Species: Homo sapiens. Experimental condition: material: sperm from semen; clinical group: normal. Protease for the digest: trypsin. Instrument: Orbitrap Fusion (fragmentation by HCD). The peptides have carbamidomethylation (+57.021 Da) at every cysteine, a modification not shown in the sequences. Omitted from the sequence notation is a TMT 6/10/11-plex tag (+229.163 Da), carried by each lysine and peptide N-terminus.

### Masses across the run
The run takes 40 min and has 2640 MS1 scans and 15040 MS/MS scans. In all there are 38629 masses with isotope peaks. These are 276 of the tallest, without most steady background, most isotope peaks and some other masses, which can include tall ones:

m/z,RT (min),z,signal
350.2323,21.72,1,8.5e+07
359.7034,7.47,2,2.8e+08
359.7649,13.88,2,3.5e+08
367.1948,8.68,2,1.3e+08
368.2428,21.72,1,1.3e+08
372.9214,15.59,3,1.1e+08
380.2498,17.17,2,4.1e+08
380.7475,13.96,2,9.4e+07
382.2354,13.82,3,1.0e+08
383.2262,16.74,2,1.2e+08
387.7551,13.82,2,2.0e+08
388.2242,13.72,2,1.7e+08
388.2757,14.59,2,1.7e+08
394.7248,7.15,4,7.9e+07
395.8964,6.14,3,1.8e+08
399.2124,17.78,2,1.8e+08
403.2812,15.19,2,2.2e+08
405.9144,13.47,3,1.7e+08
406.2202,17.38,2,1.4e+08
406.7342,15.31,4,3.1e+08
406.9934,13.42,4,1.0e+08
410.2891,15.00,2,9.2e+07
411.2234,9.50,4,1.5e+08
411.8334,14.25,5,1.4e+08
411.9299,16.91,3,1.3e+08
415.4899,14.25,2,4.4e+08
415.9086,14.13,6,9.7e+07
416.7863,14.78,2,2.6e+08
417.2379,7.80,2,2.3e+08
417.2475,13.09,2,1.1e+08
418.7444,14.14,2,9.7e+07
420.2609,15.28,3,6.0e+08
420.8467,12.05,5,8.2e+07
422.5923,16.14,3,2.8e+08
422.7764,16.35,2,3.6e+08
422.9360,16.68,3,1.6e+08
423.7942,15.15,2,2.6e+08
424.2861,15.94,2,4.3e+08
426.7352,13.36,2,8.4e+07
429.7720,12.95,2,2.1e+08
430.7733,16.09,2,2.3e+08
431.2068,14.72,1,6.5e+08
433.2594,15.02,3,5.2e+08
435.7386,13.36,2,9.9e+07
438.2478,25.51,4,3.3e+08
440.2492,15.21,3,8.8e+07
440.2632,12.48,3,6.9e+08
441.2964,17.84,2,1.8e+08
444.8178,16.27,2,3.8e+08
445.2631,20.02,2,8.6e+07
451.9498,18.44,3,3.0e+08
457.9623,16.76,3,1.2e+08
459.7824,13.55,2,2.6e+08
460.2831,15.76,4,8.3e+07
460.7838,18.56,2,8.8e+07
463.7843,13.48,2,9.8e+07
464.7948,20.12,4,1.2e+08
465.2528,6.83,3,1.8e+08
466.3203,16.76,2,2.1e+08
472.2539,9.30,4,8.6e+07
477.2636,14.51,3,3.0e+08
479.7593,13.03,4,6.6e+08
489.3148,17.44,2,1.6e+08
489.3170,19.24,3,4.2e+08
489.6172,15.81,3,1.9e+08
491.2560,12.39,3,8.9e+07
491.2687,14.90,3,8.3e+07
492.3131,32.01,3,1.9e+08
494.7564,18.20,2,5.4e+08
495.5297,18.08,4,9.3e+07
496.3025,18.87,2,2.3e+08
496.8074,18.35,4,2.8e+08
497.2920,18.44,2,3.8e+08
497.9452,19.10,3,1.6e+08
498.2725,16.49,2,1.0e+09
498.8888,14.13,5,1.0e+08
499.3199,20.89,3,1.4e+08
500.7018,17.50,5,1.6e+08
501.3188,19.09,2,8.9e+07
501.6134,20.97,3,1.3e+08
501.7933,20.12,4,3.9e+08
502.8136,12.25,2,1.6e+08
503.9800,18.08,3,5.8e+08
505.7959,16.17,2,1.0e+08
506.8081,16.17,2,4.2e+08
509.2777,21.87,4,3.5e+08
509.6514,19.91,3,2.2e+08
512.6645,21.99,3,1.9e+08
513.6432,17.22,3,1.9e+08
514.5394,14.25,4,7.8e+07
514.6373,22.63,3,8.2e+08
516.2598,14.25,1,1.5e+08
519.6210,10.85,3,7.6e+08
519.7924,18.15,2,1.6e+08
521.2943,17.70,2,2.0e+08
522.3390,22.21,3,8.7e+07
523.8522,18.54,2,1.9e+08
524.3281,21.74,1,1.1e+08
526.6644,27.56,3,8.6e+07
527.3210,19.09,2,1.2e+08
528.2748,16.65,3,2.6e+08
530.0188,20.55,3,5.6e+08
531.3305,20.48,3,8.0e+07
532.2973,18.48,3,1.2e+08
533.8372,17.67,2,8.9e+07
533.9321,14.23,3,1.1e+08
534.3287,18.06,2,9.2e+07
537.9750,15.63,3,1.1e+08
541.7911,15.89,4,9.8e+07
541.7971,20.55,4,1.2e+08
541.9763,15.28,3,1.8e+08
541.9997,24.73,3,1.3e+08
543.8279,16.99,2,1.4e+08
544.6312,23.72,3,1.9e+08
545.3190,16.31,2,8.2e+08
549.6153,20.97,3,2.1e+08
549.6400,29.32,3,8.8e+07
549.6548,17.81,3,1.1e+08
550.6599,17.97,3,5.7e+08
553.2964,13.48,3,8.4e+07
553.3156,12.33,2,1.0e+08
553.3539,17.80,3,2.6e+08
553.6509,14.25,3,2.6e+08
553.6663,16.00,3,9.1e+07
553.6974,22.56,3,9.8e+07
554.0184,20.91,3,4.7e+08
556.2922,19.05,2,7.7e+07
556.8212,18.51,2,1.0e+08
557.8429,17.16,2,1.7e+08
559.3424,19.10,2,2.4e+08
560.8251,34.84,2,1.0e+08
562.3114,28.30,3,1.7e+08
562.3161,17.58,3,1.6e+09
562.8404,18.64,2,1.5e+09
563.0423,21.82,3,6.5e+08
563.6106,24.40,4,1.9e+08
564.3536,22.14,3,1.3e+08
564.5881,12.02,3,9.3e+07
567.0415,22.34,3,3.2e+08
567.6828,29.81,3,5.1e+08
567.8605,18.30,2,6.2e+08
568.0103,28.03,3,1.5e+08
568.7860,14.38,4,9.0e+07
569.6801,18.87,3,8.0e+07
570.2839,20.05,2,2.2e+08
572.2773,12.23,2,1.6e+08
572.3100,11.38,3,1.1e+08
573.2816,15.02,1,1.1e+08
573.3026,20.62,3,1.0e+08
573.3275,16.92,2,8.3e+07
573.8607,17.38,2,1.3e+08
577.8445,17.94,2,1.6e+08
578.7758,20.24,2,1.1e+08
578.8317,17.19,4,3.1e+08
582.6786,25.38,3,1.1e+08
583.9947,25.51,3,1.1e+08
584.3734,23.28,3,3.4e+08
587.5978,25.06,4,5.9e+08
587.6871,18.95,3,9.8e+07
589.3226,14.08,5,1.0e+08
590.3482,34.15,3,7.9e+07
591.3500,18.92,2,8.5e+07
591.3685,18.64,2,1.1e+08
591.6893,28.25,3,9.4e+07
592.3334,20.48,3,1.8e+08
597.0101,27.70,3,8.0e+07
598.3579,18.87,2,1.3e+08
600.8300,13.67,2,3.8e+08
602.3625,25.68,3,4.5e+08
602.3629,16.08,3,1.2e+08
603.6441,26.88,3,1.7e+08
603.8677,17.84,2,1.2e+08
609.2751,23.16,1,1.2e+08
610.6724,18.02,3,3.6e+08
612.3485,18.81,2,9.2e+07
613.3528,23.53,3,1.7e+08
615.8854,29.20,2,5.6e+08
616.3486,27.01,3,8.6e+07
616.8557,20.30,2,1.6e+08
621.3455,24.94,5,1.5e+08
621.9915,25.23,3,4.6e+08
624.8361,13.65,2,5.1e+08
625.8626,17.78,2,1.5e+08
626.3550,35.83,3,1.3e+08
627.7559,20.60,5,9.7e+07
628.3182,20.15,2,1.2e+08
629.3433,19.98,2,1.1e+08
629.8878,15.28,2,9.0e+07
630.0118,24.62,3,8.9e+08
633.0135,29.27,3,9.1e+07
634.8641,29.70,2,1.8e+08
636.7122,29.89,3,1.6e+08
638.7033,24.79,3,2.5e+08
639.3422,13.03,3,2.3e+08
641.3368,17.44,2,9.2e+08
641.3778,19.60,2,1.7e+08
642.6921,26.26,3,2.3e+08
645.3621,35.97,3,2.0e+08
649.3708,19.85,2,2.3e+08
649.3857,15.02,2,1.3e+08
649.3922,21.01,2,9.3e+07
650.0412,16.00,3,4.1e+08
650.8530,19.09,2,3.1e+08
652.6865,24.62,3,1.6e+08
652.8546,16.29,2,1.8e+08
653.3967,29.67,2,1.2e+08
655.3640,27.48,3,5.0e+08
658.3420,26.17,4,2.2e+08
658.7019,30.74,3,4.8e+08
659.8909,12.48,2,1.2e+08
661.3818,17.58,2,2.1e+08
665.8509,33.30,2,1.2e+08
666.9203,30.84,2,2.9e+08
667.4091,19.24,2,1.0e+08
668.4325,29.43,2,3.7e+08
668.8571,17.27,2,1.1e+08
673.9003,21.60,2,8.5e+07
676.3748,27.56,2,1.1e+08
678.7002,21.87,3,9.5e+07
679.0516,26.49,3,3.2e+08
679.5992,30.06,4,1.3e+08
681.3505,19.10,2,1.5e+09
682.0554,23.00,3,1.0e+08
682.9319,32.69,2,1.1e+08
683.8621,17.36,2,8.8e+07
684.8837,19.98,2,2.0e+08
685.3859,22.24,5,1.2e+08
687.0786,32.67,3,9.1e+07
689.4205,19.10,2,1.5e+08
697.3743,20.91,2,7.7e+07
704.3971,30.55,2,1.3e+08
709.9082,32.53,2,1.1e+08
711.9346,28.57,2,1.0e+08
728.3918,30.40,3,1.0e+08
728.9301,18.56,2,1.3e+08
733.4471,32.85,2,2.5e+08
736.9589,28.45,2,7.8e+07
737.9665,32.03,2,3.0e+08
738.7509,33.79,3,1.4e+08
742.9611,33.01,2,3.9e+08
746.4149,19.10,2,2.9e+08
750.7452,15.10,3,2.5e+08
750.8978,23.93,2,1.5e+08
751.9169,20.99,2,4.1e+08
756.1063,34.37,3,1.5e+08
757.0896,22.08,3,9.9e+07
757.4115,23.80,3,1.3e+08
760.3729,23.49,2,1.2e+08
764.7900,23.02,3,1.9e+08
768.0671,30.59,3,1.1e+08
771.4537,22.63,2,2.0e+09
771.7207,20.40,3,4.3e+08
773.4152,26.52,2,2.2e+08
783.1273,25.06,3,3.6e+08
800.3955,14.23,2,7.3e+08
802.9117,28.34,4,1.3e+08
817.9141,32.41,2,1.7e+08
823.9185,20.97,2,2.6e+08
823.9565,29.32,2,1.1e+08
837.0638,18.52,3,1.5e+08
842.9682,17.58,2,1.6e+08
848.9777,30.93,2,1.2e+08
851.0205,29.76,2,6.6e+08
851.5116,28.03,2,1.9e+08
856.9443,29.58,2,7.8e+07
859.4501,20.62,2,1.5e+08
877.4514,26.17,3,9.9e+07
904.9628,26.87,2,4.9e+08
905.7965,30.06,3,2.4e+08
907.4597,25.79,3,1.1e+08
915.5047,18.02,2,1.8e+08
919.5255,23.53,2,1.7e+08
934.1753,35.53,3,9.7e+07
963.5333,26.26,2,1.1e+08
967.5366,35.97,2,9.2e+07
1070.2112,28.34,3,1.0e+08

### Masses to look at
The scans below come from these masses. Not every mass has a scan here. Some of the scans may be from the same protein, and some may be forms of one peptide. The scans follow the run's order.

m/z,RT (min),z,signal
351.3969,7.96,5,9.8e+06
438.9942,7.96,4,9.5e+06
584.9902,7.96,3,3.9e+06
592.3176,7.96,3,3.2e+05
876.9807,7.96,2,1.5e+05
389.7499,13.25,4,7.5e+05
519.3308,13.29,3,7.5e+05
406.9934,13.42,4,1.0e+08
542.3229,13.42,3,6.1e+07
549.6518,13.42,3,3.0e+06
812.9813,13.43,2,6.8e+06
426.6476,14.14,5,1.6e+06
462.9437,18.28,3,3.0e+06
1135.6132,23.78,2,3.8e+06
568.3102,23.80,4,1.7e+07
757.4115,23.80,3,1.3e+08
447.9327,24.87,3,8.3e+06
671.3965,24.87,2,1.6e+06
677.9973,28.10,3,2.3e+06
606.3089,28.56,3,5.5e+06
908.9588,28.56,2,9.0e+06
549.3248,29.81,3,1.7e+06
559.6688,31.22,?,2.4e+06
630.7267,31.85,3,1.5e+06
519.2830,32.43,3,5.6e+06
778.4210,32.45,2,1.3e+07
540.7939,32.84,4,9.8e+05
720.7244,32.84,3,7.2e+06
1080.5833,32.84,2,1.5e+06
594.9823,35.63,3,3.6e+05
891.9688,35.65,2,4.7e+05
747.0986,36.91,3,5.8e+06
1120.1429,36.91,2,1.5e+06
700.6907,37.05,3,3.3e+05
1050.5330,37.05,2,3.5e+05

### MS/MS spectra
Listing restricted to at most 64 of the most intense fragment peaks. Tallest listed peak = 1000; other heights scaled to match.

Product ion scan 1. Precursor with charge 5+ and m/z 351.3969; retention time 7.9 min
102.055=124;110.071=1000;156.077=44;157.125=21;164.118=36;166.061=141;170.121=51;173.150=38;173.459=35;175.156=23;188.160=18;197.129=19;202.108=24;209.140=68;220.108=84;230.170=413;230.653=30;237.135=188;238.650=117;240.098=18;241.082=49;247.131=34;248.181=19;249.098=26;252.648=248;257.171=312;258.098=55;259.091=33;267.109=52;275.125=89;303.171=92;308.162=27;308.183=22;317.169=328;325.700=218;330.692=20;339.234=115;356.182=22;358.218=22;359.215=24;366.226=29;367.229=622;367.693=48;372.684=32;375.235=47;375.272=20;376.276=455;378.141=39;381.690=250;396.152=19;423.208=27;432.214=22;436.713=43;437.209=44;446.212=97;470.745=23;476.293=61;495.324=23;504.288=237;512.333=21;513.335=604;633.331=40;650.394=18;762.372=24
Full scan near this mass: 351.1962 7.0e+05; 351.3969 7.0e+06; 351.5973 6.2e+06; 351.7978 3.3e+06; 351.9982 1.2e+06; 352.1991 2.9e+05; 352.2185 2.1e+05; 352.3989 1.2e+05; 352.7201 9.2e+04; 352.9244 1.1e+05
Peaks accounted for:
376.28: y1
513.34: y2
257.17: y2²⁺
650.39: y3
325.70: y3²⁺
375.24: y4²⁺
367.23: b1
504.29: b2
252.65: b2²⁺
633.33: b3
317.17: b3²⁺
762.37: b4
381.69: b4²⁺
446.21: b5²⁺
495.32: y2-H2O
308.16: b3-H2O²⁺
372.68: b4-H2O²⁺
437.21: b5-H2O²⁺
339.23: a1
476.29: a2
209.14: int(VH-CO)
237.14: int(VH)
241.08: int(EE-H2O)
247.13: int(HH-CO)
249.10: int(HE-H2O)
259.09: int(EE)
267.11: int(HE)
275.13: int(HH)
378.14: int(HEE-H2O)
396.15: int(HEE)
102.06: imm(E)
110.07: imm(H)
230.17: tag ion
Candidates:
#1 HHEEEIVHHK	0.99

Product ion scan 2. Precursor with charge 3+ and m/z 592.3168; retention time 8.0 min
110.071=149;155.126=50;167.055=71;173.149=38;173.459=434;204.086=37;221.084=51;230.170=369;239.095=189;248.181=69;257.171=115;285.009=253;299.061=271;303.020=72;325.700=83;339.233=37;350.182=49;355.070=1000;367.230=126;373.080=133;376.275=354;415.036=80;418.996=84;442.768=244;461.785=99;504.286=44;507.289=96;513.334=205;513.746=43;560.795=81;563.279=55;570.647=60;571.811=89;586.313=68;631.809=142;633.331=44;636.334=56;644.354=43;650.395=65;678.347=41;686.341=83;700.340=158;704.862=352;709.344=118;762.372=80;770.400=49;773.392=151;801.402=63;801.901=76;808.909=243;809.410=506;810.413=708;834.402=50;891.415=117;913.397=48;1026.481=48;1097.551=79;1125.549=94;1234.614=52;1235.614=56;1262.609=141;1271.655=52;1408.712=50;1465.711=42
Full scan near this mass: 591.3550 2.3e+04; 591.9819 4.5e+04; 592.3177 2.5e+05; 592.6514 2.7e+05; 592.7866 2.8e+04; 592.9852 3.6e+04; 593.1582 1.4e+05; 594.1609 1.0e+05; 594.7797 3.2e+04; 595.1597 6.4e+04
Against scan 1, this peptide measures about 21.98 Da heavier. The peaks in common include scan 1's b2, b3, b4, y1, y2, y2²⁺, y3 and y3²⁺.
Peaks accounted for:
376.28: y1
513.33: y2
257.17: y2²⁺
650.40: y3
325.70: y3²⁺
507.29: y6²⁺
571.81: y7²⁺
1271.66: y8
636.33: y8²⁺
1408.71: y9
704.86: y9²⁺
367.23: b1
504.29: b2
633.33: b3
762.37: b4
913.40: b5
1026.48: b6
513.75: b6²⁺
1125.55: b7
563.28: b7²⁺
1262.61: b8
631.81: b8²⁺
700.34: b9²⁺
339.23: a1
1097.55: a7
1234.61: a8
586.31: precursor-H2O³⁺
110.07: imm(H)
230.17: tag ion
1235.61: a8 13C
Candidates:
#1 HHEEEIVHHK with a sodium ion in place of a proton (+21.982 Da); the site is not settled	0.90

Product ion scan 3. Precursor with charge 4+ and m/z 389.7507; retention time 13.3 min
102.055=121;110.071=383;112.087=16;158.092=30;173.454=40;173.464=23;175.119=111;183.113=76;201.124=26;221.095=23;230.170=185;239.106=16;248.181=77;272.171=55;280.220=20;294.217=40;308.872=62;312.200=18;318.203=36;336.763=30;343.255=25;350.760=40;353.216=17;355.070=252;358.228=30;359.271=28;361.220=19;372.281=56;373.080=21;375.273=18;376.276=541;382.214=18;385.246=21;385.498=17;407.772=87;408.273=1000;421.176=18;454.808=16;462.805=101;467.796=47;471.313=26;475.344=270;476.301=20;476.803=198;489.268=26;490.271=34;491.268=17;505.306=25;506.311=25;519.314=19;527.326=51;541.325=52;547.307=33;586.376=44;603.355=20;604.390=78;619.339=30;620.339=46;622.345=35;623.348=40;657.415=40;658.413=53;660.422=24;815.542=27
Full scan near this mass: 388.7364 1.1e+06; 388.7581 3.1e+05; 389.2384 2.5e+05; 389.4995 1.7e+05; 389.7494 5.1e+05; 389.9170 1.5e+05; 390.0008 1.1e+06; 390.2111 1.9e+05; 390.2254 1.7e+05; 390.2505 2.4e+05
Peaks accounted for:
376.28: y1
475.34: y2
604.39: y3
294.22: b1²⁺
350.76: b2²⁺
815.54: b3
408.27: b3²⁺
476.80: b4²⁺
318.20: b4³⁺
541.33: b5²⁺
361.22: b5³⁺
586.38: y3-H2O
467.80: b4-H2O²⁺
385.25: precursor-H2O⁴⁺
385.50: precursor-NH3⁴⁺
102.06: imm(E)
110.07: imm(H)
230.17: tag ion
Candidates:
#1 KLDHEVK	0.99

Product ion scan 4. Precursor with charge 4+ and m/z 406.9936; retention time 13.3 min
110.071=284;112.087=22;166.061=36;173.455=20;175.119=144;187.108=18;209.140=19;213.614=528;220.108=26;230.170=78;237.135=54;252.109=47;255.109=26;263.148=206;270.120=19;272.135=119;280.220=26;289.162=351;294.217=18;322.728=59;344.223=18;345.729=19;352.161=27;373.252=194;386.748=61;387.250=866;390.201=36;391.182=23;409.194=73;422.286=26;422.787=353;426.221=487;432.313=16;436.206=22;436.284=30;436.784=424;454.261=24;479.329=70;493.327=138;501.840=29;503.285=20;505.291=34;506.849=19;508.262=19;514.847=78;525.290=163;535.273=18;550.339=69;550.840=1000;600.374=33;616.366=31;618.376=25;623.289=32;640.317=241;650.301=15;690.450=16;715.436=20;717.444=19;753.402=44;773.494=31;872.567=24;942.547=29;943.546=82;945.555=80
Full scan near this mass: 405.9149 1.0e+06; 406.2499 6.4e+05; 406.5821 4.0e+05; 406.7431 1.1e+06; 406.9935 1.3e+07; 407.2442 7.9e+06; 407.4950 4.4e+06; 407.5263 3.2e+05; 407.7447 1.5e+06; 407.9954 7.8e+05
Peaks accounted for:
175.12: y1
289.16: y2
426.22: y3
213.61: y3²⁺
525.29: y4
263.15: y4²⁺
640.32: y5
753.40: y6
294.22: b1²⁺
322.73: b2²⁺
773.49: b3
387.25: b3²⁺
872.57: b4
436.78: b4²⁺
493.33: b5²⁺
550.84: b6²⁺
600.37: b7²⁺
272.14: y2-NH3
409.19: y3-NH3
508.26: y4-NH3
623.29: y5-NH3
209.14: int(VH-CO)
237.14: int(VH)
252.11: int(HN)
352.16: int(DVH)
110.07: imm(H)
112.09: imm(R-NH3)
230.17: tag ion
Candidates:
#1 KGEVIDVHNR	0.99

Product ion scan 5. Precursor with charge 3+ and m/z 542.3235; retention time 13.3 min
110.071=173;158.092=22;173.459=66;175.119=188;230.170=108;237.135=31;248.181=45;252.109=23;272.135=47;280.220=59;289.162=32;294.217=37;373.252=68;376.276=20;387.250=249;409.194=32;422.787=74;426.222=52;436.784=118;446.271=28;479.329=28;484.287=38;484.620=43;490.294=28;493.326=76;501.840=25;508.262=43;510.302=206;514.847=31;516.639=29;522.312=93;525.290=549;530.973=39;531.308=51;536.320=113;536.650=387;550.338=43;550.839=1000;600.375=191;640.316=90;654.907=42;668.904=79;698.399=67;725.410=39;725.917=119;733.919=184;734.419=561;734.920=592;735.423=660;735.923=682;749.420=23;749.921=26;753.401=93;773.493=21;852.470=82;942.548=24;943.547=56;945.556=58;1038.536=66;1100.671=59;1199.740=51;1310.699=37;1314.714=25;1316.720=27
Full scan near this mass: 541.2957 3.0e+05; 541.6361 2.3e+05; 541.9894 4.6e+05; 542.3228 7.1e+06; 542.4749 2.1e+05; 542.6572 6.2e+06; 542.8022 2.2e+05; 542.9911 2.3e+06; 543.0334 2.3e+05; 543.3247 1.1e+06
Same neutral mass as scan 4, in a different charge state and at about the same time. Recurring here: scan 4's b6²⁺, b7²⁺, y1, y2, y3, y4, y5 and y6.
Peaks accounted for:
175.12: y1
289.16: y2
426.22: y3
525.29: y4
640.32: y5
753.40: y6
852.47: y7
1038.54: y9
294.22: b1²⁺
773.49: b3
387.25: b3²⁺
436.78: b4²⁺
493.33: b5²⁺
1100.67: b6
550.84: b6²⁺
1199.74: b7
600.38: b7²⁺
668.90: b8²⁺
158.09: y1-NH3
272.14: y2-NH3
409.19: y3-NH3
508.26: y4-NH3
536.32: precursor-H2O³⁺
536.65: precursor-NH3³⁺
237.14: int(VH)
252.11: int(HN)
110.07: imm(H)
230.17: tag ion
Candidates:
#1 KGEVIDVHNR	0.99

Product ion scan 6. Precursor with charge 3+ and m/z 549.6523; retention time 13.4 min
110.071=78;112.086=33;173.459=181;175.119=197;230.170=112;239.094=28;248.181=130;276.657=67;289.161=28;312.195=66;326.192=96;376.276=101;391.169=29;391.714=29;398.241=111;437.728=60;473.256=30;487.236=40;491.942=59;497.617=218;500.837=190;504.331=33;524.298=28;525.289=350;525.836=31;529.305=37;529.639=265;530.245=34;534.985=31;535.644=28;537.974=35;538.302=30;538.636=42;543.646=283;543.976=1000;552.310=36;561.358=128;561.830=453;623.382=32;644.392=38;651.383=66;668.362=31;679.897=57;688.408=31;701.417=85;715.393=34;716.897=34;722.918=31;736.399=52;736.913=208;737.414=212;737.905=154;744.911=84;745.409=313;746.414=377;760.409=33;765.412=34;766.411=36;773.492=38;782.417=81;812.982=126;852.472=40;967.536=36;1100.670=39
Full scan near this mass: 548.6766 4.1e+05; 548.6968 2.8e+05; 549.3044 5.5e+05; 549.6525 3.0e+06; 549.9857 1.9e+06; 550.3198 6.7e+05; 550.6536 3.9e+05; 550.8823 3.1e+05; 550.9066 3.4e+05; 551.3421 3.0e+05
Peaks accounted for: -
Candidates: no peptide assigned

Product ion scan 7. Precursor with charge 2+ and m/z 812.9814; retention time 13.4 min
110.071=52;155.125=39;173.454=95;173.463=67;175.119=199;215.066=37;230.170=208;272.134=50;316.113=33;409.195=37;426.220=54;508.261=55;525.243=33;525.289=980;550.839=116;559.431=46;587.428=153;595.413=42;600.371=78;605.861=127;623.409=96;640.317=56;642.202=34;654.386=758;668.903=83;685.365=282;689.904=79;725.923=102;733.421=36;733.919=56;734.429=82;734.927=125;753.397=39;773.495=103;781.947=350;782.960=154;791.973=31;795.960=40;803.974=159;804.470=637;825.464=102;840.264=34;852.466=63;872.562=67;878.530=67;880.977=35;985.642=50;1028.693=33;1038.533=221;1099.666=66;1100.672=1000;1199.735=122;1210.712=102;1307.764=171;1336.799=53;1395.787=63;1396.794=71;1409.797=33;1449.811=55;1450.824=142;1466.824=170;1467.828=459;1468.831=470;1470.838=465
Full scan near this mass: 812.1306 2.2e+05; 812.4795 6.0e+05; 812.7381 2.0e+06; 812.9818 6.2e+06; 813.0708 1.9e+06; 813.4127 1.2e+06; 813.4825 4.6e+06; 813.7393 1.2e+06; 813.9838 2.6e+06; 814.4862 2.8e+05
Same neutral mass as scan 5, at another charge and at about the same time. Recurring here: scan 5's b8²⁺, y1, y3, y4, y5, y6, y7 and y9.
Peaks accounted for:
175.12: y1
426.22: y3
525.29: y4
640.32: y5
753.40: y6
852.47: y7
1038.53: y9
587.43: b1
773.50: b3
872.56: b4
985.64: b5
1100.67: b6
550.84: b6²⁺
1199.74: b7
600.37: b7²⁺
1336.80: b8
668.90: b8²⁺
725.92: b9²⁺
272.13: y2-NH3
409.20: y3-NH3
508.26: y4-NH3
559.43: a1
803.97: precursor-H2O²⁺
804.47: precursor-NH3²⁺
110.07: imm(H)
230.17: tag ion
Candidates:
#1 KGEVIDVHNR	0.99

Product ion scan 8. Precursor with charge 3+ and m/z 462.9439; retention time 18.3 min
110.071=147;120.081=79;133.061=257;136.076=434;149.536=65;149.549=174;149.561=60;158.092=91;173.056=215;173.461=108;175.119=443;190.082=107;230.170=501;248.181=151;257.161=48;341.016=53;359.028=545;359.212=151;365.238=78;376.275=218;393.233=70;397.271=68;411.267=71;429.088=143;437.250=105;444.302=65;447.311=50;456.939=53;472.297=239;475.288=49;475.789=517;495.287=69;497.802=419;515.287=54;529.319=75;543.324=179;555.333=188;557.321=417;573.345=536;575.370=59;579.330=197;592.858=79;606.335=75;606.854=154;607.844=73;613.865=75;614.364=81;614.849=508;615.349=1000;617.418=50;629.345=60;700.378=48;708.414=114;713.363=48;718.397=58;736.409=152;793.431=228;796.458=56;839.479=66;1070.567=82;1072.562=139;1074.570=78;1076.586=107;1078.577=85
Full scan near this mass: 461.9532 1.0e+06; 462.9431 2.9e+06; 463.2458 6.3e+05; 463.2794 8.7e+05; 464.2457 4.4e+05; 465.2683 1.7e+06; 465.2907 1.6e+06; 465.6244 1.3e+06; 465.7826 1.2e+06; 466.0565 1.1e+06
Peaks accounted for:
175.12: y1
437.25: y3
713.36: y5
411.27: b3²⁺
475.79: b4²⁺
557.32: b5²⁺
606.85: b6²⁺
158.09: y1-NH3
257.16: y2-NH3
456.94: precursor-H2O³⁺
120.08: imm(F)
136.08: imm(Y)
230.17: tag ion
Candidates:
#1 SKFEYVR	0.98

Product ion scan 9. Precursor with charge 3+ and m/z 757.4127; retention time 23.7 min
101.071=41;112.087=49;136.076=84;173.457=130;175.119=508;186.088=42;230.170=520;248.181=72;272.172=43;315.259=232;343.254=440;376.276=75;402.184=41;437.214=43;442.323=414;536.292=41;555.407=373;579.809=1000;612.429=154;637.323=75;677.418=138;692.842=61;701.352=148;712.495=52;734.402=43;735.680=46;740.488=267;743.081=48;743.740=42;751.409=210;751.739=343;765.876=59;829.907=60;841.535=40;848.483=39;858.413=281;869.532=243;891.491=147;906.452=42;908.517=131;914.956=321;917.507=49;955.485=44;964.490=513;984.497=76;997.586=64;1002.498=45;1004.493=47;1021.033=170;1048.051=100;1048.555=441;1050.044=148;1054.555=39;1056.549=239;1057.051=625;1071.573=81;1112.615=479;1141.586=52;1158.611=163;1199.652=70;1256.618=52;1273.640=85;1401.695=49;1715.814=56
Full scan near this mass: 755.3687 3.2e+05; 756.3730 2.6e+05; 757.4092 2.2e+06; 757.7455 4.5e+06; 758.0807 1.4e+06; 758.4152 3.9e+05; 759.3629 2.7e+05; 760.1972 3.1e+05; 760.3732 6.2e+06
Peaks accounted for:
175.12: y1
437.21: y3
908.52: y6
1071.57: y7
536.29: y7²⁺
1158.61: y8
579.81: y8²⁺
1273.64: y9
637.32: y9²⁺
1401.70: y10
701.35: y10²⁺
765.88: y11²⁺
829.91: y12²⁺
1715.81: y13
858.41: y13²⁺
914.96: y14²⁺
964.49: y15²⁺
343.25: b1
442.32: b2
555.41: b3
612.43: b4
740.49: b5
869.53: b6
997.59: b7
1112.62: b8
1199.65: b9
917.51: b13²⁺
1048.56: b15²⁺
891.49: y6-NH3
1054.56: y7-NH3
1141.59: y8-NH3
1256.62: y9-NH3
692.84: y10-NH3²⁺
955.49: y15-H2O²⁺
315.26: a1
712.50: a5
841.54: a6
751.41: precursor-H2O³⁺
751.74: precursor-NH3³⁺
186.09: int(GQ)
101.07: imm(Q)
112.09: imm(R-NH3)
136.08: imm(Y)
230.17: tag ion
Candidates:
#1 IVLGQEQDSYGGKFDR	0.99

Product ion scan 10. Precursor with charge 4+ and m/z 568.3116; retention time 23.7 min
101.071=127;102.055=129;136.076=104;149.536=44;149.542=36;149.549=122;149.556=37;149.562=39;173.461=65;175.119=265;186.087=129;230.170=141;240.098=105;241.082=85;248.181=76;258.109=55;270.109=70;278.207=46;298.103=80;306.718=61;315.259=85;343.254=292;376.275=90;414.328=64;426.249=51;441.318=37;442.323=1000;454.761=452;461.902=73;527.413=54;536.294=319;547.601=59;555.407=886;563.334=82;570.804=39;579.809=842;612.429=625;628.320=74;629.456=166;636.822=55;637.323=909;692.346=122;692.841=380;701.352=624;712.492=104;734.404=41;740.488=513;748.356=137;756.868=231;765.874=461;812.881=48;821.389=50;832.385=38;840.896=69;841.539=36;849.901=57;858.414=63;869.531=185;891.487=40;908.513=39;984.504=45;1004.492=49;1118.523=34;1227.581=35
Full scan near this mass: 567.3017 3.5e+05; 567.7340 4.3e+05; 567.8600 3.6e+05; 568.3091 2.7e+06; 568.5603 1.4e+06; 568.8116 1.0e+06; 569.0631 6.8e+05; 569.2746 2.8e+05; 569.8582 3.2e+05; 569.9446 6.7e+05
Same neutral mass as scan 9, at another charge and at about the same time. Recurring here: scan 9's y1, y6, y7²⁺, y8²⁺, y9²⁺, y10²⁺, y11²⁺ and y13²⁺.
Peaks accounted for:
175.12: y1
426.25: y5²⁺
908.51: y6
454.76: y6²⁺
536.29: y7²⁺
579.81: y8²⁺
637.32: y9²⁺
701.35: y10²⁺
765.87: y11²⁺
858.41: y13²⁺
343.25: b1
442.32: b2
555.41: b3
612.43: b4
740.49: b5
869.53: b6
891.49: y6-NH3
570.80: y8-H2O²⁺
628.32: y9-H2O²⁺
692.35: y10-H2O²⁺
692.84: y10-NH3²⁺
756.87: y11-H2O²⁺
821.39: y12-NH3²⁺
849.90: y13-NH3²⁺
315.26: a1
414.33: a2
527.41: a3
712.49: a5
841.54: a6
186.09: int(GQ)
240.10: int(QE-H2O)
258.11: int(QE)
101.07: imm(Q)
102.06: imm(E)
136.08: imm(Y)
230.17: tag ion
Candidates:
#1 IVLGQEQDSYGGKFDR	0.99

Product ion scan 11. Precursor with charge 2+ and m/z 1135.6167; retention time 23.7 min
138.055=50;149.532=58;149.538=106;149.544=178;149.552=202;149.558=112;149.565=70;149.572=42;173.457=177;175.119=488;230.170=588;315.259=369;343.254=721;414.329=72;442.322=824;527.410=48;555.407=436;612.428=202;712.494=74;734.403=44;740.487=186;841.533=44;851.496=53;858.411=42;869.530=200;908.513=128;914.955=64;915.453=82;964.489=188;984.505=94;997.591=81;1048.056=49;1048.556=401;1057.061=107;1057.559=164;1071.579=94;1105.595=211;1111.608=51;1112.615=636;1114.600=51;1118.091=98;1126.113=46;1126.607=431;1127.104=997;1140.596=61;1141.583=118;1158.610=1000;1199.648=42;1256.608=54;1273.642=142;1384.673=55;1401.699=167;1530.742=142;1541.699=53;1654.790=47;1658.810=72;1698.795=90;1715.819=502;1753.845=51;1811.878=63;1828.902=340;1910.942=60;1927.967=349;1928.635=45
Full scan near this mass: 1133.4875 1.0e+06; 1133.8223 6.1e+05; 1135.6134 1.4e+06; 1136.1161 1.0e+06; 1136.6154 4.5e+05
The same neutral mass as scan 10, in a different charge state and at about the same time. The peaks in common include that scan's b2, b3, b4, b5, b6, y1, y6 and y13²⁺.
Peaks accounted for:
175.12: y1
851.50: y5
908.51: y6
1071.58: y7
1158.61: y8
1273.64: y9
1401.70: y10
1530.74: y11
1658.81: y12
1715.82: y13
858.41: y13²⁺
1828.90: y14
914.96: y14²⁺
1927.97: y15
964.49: y15²⁺
343.25: b1
442.32: b2
555.41: b3
612.43: b4
740.49: b5
869.53: b6
997.59: b7
1112.62: b8
1199.65: b9
1048.56: b15²⁺
1140.60: y8-H2O
1141.58: y8-NH3
1256.61: y9-NH3
1384.67: y10-NH3
1698.80: y13-NH3
1811.88: y14-NH3
1910.94: y15-NH3
315.26: a1
414.33: a2
527.41: a3
712.49: a5
841.53: a6
1126.61: precursor-H2O²⁺
1127.10: precursor-NH3²⁺
230.17: tag ion
915.45: y14²⁺ 13C
Candidates:
#1 IVLGQEQDSYGGKFDR	0.99

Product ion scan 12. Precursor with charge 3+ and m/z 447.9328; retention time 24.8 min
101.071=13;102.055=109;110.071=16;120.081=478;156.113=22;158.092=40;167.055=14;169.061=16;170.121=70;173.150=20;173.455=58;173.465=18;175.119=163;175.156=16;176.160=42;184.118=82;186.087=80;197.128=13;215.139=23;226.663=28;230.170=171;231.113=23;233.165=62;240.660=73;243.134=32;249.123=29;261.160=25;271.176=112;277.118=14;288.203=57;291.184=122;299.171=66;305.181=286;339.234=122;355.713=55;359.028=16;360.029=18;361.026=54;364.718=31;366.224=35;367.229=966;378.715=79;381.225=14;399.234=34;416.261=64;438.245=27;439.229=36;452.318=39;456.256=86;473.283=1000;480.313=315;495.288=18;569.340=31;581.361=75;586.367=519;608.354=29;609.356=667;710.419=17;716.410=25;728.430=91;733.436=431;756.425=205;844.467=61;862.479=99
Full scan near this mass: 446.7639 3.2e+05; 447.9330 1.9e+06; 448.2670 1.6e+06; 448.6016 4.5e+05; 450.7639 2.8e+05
Peaks accounted for:
175.12: y1
288.20: y2
416.26: y3
473.28: y4
586.37: y5
733.44: y6
862.48: y7
367.23: b1
184.12: b1²⁺
480.31: b2
240.66: b2²⁺
609.36: b3
305.18: b3²⁺
756.43: b4
378.72: b4²⁺
158.09: y1-NH3
271.18: y2-NH3
399.23: y3-NH3
456.26: y4-NH3
569.34: y5-NH3
716.41: y6-NH3
844.47: y7-H2O
339.23: a1
452.32: a2
581.36: a3
728.43: a4
186.09: int(GQ)
215.14: int(LE-CO)
233.17: int(FL-CO)
243.13: int(LE)
249.12: int(EF-CO)
261.16: int(FL)
277.12: int(EF)
299.17: int(LGQ)
101.07: imm(Q)
102.06: imm(E)
110.07: imm(H)
120.08: imm(F)
230.17: tag ion
Candidates:
#1 HLEFLGQLR	0.99

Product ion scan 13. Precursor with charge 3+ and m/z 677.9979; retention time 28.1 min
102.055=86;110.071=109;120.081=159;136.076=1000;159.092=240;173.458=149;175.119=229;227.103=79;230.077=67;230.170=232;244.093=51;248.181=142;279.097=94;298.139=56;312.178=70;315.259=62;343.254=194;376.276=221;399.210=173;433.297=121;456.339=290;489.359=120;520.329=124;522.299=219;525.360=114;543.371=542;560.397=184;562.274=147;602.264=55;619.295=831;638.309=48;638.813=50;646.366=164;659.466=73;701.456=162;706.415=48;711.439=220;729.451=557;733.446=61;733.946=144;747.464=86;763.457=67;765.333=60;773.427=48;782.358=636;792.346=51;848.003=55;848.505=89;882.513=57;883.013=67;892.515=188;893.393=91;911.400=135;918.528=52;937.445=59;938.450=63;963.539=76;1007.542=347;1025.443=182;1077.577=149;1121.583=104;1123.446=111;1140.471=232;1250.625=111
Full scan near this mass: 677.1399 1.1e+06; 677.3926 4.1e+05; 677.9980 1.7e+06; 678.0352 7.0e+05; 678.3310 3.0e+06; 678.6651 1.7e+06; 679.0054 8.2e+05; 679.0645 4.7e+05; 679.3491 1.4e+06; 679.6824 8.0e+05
Peaks accounted for:
175.12: y1
312.18: y2
399.21: y3
562.27: y4
619.30: y5
782.36: y6
911.40: y7
1025.44: y8
1140.47: y9
343.25: b1
456.34: b2
543.37: b3
729.45: b4
892.52: b5
1007.54: b6
1121.58: b7
1250.63: b8
602.26: y5-NH3
765.33: y6-NH3
893.39: y7-H2O
1123.45: y9-NH3
525.36: b3-H2O
711.44: b4-H2O
315.26: a1
701.46: a4
230.08: int(DN)
244.09: int(NE)
279.10: int(YD)
102.06: imm(E)
110.07: imm(H)
136.08: imm(Y)
159.09: imm(W)
230.17: tag ion
Candidates:
#1 LISWYDNEYGYSHR	0.99

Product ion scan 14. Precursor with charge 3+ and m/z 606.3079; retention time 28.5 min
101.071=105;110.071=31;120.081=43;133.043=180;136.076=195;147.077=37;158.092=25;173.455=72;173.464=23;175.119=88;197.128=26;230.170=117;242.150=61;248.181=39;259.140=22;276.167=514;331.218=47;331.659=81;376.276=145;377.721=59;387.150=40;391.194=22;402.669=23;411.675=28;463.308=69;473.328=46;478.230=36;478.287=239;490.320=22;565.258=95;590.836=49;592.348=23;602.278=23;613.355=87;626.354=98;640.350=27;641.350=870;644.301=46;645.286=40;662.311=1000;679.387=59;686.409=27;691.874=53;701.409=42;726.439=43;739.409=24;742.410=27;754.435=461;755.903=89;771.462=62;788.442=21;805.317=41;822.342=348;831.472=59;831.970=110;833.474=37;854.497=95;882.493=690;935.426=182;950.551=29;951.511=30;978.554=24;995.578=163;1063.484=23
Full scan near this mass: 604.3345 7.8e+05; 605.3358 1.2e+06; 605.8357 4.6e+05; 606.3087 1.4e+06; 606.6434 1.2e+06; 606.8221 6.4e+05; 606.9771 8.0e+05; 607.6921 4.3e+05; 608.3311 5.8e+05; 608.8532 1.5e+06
Peaks accounted for:
175.12: y1
276.17: y2
391.19: y3
478.23: y4
565.26: y5
662.31: y6
331.66: y6²⁺
822.34: y7
411.68: y7²⁺
935.43: y8
1063.48: y9
331.22: b1
478.29: b2
641.35: b3
754.44: b4
882.49: b5
995.58: b6
158.09: y1-NH3
259.14: y2-NH3
644.30: y6-H2O
645.29: y6-NH3
805.32: y7-NH3
402.67: y7-H2O²⁺
978.55: b6-NH3
613.36: a3
726.44: a4
854.50: a5
242.15: int(LQ)
387.15: int(PSSD)
101.07: imm(Q)
120.08: imm(F)
133.04: imm(C(cam))
136.08: imm(Y)
230.17: tag ion
Candidates:
#1 TFYLQLCPSSDTR	0.99

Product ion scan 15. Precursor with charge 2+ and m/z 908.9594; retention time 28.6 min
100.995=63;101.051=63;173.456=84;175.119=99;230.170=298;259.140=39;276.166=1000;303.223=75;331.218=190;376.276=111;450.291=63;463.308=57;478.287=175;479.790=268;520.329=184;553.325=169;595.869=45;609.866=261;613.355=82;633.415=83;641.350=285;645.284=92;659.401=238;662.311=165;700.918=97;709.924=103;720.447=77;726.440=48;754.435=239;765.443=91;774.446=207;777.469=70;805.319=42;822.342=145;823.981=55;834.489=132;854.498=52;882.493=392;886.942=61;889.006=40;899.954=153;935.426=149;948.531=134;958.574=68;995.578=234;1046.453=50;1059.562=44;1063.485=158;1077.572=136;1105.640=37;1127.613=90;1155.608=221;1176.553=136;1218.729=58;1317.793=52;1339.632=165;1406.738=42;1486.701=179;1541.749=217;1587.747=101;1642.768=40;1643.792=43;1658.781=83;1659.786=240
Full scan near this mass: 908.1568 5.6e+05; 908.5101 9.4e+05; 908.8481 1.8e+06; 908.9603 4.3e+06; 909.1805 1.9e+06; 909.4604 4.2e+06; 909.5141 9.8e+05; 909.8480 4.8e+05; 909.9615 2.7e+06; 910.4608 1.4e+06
The same neutral mass as scan 14, in a different charge state and at about the same time. The peaks in common include scan 14's b5, b6, y1, y2, y6, y7, y8 and y9.
Peaks accounted for:
175.12: y1
276.17: y2
662.31: y6
822.34: y7
935.43: y8
1063.49: y9
1339.63: y11
1486.70: y12
331.22: b1
478.29: b2
641.35: b3
754.44: b4
882.49: b5
995.58: b6
1155.61: b7
1541.75: b11
259.14: y2-NH3
645.28: y6-NH3
805.32: y7-NH3
1046.45: y9-NH3
303.22: a1
450.29: a2
613.36: a3
726.44: a4
854.50: a5
1127.61: a7
899.95: precursor-H2O²⁺
230.17: tag ion
Candidates:
#1 TFYLQLCPSSDTR	0.99
Probably co-isolated: QKGADFLVTEVENGGSLGSK (3+), giving y1 376.28, y2 463.31, y3 520.33, y4 633.42, y5 720.45, y6 777.47, y7 834.49, y8 948.53, b5 958.57, y9 1077.57, b6 1105.64, b7 1218.73, b8 1317.79, y12 1406.74

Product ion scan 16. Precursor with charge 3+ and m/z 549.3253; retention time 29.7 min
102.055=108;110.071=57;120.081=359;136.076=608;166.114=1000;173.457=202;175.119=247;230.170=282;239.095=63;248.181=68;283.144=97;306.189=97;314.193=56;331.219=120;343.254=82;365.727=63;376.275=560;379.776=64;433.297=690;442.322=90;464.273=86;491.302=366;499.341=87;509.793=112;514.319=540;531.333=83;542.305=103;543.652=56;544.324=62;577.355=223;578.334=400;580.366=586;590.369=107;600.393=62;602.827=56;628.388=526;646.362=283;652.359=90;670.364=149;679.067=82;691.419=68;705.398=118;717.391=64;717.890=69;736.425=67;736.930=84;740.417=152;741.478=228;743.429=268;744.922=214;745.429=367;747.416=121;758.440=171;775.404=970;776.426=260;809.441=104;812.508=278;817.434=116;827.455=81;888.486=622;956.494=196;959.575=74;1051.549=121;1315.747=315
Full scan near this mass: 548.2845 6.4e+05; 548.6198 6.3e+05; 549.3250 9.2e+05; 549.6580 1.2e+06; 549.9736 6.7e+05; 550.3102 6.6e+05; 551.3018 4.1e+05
Peaks accounted for:
175.12: y1
331.22: y2
166.11: y2²⁺
509.79: y8²⁺
602.83: y10²⁺
652.36: y11²⁺
343.25: b1
442.32: b2
499.34: b3
628.39: b4
741.48: b5
812.51: b6
959.58: b7
1315.75: b10
736.43: b11²⁺
314.19: y2-NH3
542.31: y4-NH3
670.36: y5-NH3
817.43: y6-NH3
600.39: a4
543.65: precursor-NH3³⁺
102.06: imm(E)
120.08: imm(F)
230.17: tag ion
736.93: b11²⁺ 13C
Candidates:
#1 LVGEIAFQLDRR	0.99

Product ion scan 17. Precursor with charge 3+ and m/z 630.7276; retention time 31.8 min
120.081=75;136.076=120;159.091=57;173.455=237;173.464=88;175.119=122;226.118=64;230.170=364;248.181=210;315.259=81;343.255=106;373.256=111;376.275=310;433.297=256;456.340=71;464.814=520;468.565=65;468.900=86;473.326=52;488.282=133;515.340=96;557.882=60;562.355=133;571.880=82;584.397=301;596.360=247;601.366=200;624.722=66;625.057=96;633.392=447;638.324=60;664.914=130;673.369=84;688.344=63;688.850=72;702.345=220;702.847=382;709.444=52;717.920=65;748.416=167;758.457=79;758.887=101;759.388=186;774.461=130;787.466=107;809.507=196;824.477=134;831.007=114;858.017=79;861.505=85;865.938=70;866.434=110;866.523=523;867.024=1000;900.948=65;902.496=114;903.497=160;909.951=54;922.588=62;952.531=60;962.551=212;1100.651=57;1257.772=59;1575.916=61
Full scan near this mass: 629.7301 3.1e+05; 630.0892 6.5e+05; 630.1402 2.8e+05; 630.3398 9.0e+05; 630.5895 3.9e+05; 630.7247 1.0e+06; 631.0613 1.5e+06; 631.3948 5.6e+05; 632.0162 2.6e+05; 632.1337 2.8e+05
Peaks accounted for:
376.28: y1
562.36: y2
633.39: y3
748.42: y4
861.51: y5
962.55: y6
717.92: y8²⁺
774.46: y9²⁺
343.26: b1
456.34: b2
464.81: b4²⁺
515.34: b5²⁺
571.88: b6²⁺
1257.77: b7
664.91: b8²⁺
315.26: a1
624.72: precursor-H2O³⁺
625.06: precursor-NH3³⁺
159.09: imm(W)
230.17: tag ion
Candidates:
#1 LLKDTLDAWK	0.99

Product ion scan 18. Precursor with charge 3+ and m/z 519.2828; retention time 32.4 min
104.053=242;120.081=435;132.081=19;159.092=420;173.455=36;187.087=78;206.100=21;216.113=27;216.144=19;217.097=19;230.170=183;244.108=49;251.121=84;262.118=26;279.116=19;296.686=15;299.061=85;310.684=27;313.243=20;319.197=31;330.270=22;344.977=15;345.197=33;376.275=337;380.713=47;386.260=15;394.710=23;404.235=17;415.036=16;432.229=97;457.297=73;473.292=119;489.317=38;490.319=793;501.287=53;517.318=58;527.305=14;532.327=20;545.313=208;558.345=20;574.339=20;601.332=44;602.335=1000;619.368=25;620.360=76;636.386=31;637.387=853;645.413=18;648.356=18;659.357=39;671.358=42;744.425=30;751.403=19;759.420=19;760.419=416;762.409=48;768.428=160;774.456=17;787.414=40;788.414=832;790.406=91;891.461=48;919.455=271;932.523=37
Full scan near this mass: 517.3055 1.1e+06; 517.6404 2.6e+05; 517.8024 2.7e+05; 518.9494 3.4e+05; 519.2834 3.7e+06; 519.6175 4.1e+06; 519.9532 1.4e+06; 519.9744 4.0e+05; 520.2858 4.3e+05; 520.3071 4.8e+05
Peaks accounted for:
376.28: y1
490.32: y2
637.39: y3
319.20: y3²⁺
768.43: y4
345.20: b1
432.23: b2
545.31: b3
602.34: b4
788.41: b5
919.46: b6
473.29: y2-NH3
620.36: y3-NH3
310.68: y3-NH3²⁺
751.40: y4-NH3
527.31: b3-H2O
404.24: a2
517.32: a3
574.34: a4
760.42: a5
891.46: a6
216.11: int(GW-CO)
244.11: int(GW)
251.12: int(MF-CO)
262.12: int(FN)
279.12: int(MF)
104.05: imm(M)
120.08: imm(F)
159.09: imm(W)
230.17: tag ion
Candidates:
#1 DSLGWMFNK	0.99

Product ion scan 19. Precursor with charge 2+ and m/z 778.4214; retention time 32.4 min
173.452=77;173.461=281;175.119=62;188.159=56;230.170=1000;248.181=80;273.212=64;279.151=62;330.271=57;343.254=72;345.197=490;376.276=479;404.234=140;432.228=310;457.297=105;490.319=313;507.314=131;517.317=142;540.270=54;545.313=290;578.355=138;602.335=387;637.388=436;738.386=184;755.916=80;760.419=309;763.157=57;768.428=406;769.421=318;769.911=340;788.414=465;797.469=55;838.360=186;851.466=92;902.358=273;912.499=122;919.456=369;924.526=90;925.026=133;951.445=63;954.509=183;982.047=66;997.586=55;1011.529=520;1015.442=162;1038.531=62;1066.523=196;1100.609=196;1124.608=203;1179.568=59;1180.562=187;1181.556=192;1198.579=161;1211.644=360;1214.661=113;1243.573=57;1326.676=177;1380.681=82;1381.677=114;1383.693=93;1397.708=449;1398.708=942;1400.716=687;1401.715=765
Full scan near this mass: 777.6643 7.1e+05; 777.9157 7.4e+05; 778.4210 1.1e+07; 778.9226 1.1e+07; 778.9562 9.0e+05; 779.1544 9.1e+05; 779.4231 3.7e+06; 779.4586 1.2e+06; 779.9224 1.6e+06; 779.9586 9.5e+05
Same neutral mass as scan 18, at another charge and at about the same time. Shared peaks include that scan's b3, b4, b5, b6, y1, y2, y3 and y4.
Peaks accounted for:
376.28: y1
490.32: y2
637.39: y3
768.43: y4
954.51: y5
1011.53: y6
1124.61: y7
1211.64: y8
345.20: b1
432.23: b2
545.31: b3
602.34: b4
788.41: b5
919.46: b6
1066.52: b7
1180.56: b8
404.23: a2
517.32: a3
760.42: a5
1038.53: a7
769.42: precursor-H2O²⁺
769.91: precursor-NH3²⁺
230.17: tag ion
1181.56: b8 13C
Candidates:
#1 DSLGWMFNK	0.99

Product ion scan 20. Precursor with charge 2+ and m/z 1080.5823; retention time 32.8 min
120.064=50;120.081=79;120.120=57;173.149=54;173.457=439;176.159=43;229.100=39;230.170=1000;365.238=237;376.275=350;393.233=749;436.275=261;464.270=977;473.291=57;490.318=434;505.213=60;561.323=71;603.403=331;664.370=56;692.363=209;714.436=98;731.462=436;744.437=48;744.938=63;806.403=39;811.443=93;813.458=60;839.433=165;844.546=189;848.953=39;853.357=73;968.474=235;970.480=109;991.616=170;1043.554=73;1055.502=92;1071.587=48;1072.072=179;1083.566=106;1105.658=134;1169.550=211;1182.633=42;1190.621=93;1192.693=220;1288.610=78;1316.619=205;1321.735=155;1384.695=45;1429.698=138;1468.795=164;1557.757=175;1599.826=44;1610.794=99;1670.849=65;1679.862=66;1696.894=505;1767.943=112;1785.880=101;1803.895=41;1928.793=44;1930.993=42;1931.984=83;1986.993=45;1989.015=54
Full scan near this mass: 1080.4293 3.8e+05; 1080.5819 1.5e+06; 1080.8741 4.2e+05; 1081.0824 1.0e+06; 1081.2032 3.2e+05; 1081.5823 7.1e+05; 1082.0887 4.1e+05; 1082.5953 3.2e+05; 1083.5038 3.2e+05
Peaks accounted for:
376.28: y1
490.32: y2
603.40: y3
731.46: y4
844.55: y5
991.62: y6
1105.66: y7
1192.69: y8
1321.74: y9
1468.80: y10
1599.83: y11
1696.89: y12
848.95: y12²⁺
1767.94: y13
393.23: b1
464.27: b2
561.32: b3
692.36: b4
839.43: b5
968.47: b6
1055.50: b7
1169.55: b8
1316.62: b9
1429.70: b10
1557.76: b11
1670.85: b12
473.29: y2-NH3
714.44: y4-NH3
1679.86: y12-NH3
365.24: a1
436.28: a2
664.37: a4
811.44: a5
1071.59: precursor-H2O²⁺
1072.07: precursor-NH3²⁺
229.10: int(PM)
505.21: int(PMFE)
120.08: imm(F)
230.17: tag ion
Candidates:
#1 YAPMFESNFIQINK	0.99

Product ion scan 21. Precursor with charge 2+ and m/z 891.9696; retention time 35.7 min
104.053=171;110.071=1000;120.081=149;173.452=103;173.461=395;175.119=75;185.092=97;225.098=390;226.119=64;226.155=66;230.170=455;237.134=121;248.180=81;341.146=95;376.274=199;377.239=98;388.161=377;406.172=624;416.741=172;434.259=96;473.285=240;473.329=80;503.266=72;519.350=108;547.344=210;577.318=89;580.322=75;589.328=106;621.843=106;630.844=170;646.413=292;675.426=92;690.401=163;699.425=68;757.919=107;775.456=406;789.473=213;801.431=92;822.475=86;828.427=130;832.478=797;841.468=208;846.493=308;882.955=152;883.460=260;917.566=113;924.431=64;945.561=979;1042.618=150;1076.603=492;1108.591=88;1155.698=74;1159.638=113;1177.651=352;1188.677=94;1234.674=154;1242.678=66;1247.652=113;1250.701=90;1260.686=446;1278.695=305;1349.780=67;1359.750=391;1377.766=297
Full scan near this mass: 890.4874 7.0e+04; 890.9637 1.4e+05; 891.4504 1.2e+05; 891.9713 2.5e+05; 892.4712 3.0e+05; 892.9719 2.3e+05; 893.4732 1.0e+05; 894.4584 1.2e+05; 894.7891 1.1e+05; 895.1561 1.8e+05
Peaks accounted for:
406.17: y3
377.24: b1
434.26: b2
547.34: b3
646.41: b4
775.46: b5
832.48: b6
945.56: b7
1076.60: b8
1177.65: b9
1278.70: b10
1377.77: b11
757.92: b12²⁺
801.43: b13²⁺
388.16: y3-H2O
1159.64: b9-H2O
1260.69: b10-H2O
1359.75: b11-H2O
519.35: a3
917.57: a7
1250.70: a10
882.96: precursor-H2O²⁺
883.46: precursor-NH3²⁺
225.10: int(HS)
237.13: int(VH)
104.05: imm(M)
110.07: imm(H)
120.08: imm(F)
230.17: tag ion
Candidates:
#1 FGIVEGLMTTVHSY	0.99

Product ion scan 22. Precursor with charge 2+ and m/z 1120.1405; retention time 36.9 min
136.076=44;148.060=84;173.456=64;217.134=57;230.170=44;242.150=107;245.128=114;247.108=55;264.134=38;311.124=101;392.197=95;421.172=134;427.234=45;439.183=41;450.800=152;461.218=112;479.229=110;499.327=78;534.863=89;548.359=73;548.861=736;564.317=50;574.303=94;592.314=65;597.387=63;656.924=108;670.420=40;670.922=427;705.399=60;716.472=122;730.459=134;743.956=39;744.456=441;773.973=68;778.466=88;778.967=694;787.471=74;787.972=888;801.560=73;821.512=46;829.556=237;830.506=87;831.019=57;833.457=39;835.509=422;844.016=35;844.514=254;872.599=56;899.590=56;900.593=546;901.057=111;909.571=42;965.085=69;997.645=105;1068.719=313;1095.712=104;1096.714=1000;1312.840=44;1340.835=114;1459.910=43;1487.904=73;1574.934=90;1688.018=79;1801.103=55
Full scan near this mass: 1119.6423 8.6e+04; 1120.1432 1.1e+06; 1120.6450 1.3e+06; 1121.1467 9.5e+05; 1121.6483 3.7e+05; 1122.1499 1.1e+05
Peaks accounted for:
148.06: y1
311.12: y2
439.18: y3
716.47: b2
829.56: b3
900.59: b4
997.65: b5
1096.71: b6
597.39: b7²⁺
1340.84: b8
670.92: b8²⁺
1487.90: b9
744.46: b9²⁺
1574.93: b10
787.97: b10²⁺
1688.02: b11
844.51: b11²⁺
1801.10: b12
901.06: b12²⁺
965.09: b13²⁺
421.17: y3-H2O
778.97: b10-H2O²⁺
835.51: b11-H2O²⁺
801.56: a3
872.60: a4
1068.72: a6
1312.84: a8
1459.91: a9
217.13: int(PF-CO)
242.15: int(LQ)
245.13: int(PF)
392.20: int(PFF)
479.23: int(PFFS)
592.31: int(PFFSL)
705.40: int(PFFSLL)
136.08: imm(Y)
230.17: tag ion
Candidates:
#1 EKLAPVPFFSLLQYE	0.99

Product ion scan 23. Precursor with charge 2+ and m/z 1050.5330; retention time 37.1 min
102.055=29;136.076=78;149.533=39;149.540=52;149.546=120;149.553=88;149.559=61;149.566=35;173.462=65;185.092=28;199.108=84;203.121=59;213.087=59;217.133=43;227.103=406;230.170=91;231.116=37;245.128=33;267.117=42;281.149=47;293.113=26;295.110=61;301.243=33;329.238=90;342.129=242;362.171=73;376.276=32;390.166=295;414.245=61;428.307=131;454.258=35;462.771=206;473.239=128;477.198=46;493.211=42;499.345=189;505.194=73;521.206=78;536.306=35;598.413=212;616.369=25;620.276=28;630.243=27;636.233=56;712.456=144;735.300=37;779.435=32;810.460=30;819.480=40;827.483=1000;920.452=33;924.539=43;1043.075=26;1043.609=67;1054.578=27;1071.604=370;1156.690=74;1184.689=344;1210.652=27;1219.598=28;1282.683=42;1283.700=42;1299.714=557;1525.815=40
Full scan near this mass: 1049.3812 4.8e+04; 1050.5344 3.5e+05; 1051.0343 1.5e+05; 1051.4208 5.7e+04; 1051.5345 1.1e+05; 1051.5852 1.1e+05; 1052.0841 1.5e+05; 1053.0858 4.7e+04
Peaks accounted for:
281.15: y2
329.24: b1
428.31: b2
499.35: b3
598.41: b4
712.46: b5
827.48: b6
924.54: b7
1071.60: b8
1184.69: b9
1299.71: b10
1525.82: b12
810.46: b6-NH3
1054.58: b8-NH3
1282.68: b10-NH3
301.24: a1
1043.61: a8
1156.69: a9
185.09: int(DP-CO)
199.11: int(PE-CO)
203.12: int(MV-CO)
213.09: int(DP)
217.13: int(PF-CO)
227.10: int(PE)
231.12: int(MV)
245.13: int(PF)
267.12: int(YM-CO)
293.11: int(EY)
295.11: int(YM)
342.13: int(DPE)
390.17: int(PEY)
473.24: int(DPFI)
505.19: int(DPEY)
521.21: int(PEYM)
620.28: int(PEYMV)
102.06: imm(E)
136.08: imm(Y)
230.17: tag ion
Candidates:
#1 VVAVNDPFIDPEYMVY	0.99

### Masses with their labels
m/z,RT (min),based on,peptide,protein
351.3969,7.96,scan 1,HHEEEIVHHK,ATP5IF1
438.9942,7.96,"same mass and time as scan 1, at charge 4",HHEEEIVHHK,ATP5IF1
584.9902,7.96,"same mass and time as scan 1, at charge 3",HHEEEIVHHK,ATP5IF1
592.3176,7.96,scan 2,HHEEEIVHHK + a sodium ion in place of a proton (+21.982 Da) (site open),ATP5IF1
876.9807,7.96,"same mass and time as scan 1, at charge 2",HHEEEIVHHK,ATP5IF1
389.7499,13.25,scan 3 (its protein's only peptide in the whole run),KLDHEVK,BLOC1S1 (rests on one peptide)
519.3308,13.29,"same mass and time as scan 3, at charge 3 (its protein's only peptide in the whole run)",KLDHEVK,BLOC1S1 (rests on one peptide)
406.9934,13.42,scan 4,KGEVIDVHNR,GARIN3
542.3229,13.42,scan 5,KGEVIDVHNR,GARIN3
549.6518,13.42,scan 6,unassigned,-
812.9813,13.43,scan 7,KGEVIDVHNR,GARIN3
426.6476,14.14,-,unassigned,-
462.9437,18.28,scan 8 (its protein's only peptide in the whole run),SKFEYVR,THG1L (rests on one peptide)
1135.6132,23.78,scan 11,IVLGQEQDSYGGKFDR,APCS
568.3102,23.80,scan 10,IVLGQEQDSYGGKFDR,APCS
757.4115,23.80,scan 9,IVLGQEQDSYGGKFDR,APCS
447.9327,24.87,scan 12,HLEFLGQLR,KLC4 (or a close relative)
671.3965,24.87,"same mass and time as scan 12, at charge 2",HLEFLGQLR,KLC4 (or a close relative)
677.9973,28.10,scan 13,LISWYDNEYGYSHR,GAPDHS
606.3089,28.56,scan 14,TFYLQLCPSSDTR,GARIN3
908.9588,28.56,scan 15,TFYLQLCPSSDTR,GARIN3
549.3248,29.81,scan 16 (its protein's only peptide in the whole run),LVGEIAFQLDRR,SPATC1 (rests on one peptide)
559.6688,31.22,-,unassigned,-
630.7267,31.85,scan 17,LLKDTLDAWK,DNAJC13
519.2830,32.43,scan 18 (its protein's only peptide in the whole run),DSLGWMFNK,SPOCK1 (rests on one peptide)
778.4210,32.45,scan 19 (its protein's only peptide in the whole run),DSLGWMFNK,SPOCK1 (rests on one peptide)
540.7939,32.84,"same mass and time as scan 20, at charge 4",YAPMFESNFIQINK,GARIN3
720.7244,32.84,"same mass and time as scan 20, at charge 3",YAPMFESNFIQINK,GARIN3
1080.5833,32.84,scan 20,YAPMFESNFIQINK,GARIN3
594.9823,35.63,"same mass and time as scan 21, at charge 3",FGIVEGLMTTVHSY,GAPDHS
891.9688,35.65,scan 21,FGIVEGLMTTVHSY,GAPDHS
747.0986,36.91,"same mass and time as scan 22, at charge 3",EKLAPVPFFSLLQYE,APRT
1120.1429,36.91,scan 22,EKLAPVPFFSLLQYE,APRT
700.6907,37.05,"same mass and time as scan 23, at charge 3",VVAVNDPFIDPEYMVY,GAPDHS
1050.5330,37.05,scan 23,VVAVNDPFIDPEYMVY,GAPDHS

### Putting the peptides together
- Scans 4, 5, 7, 14, 15 and 20: 3 peptides of Golgi-associated RAB2 interactor protein 3 (GARIN3, Q8TC56). These scans cover residues 43-66 and 149-161 of its 605 residues.
- Scans 13, 21 and 23: 3 peptides of Glyceraldehyde-3-phosphate dehydrogenase, testis-specific (GAPDHS, O14556). These scans cover residues 101-116, 240-253 and 382-395 of its 408 residues.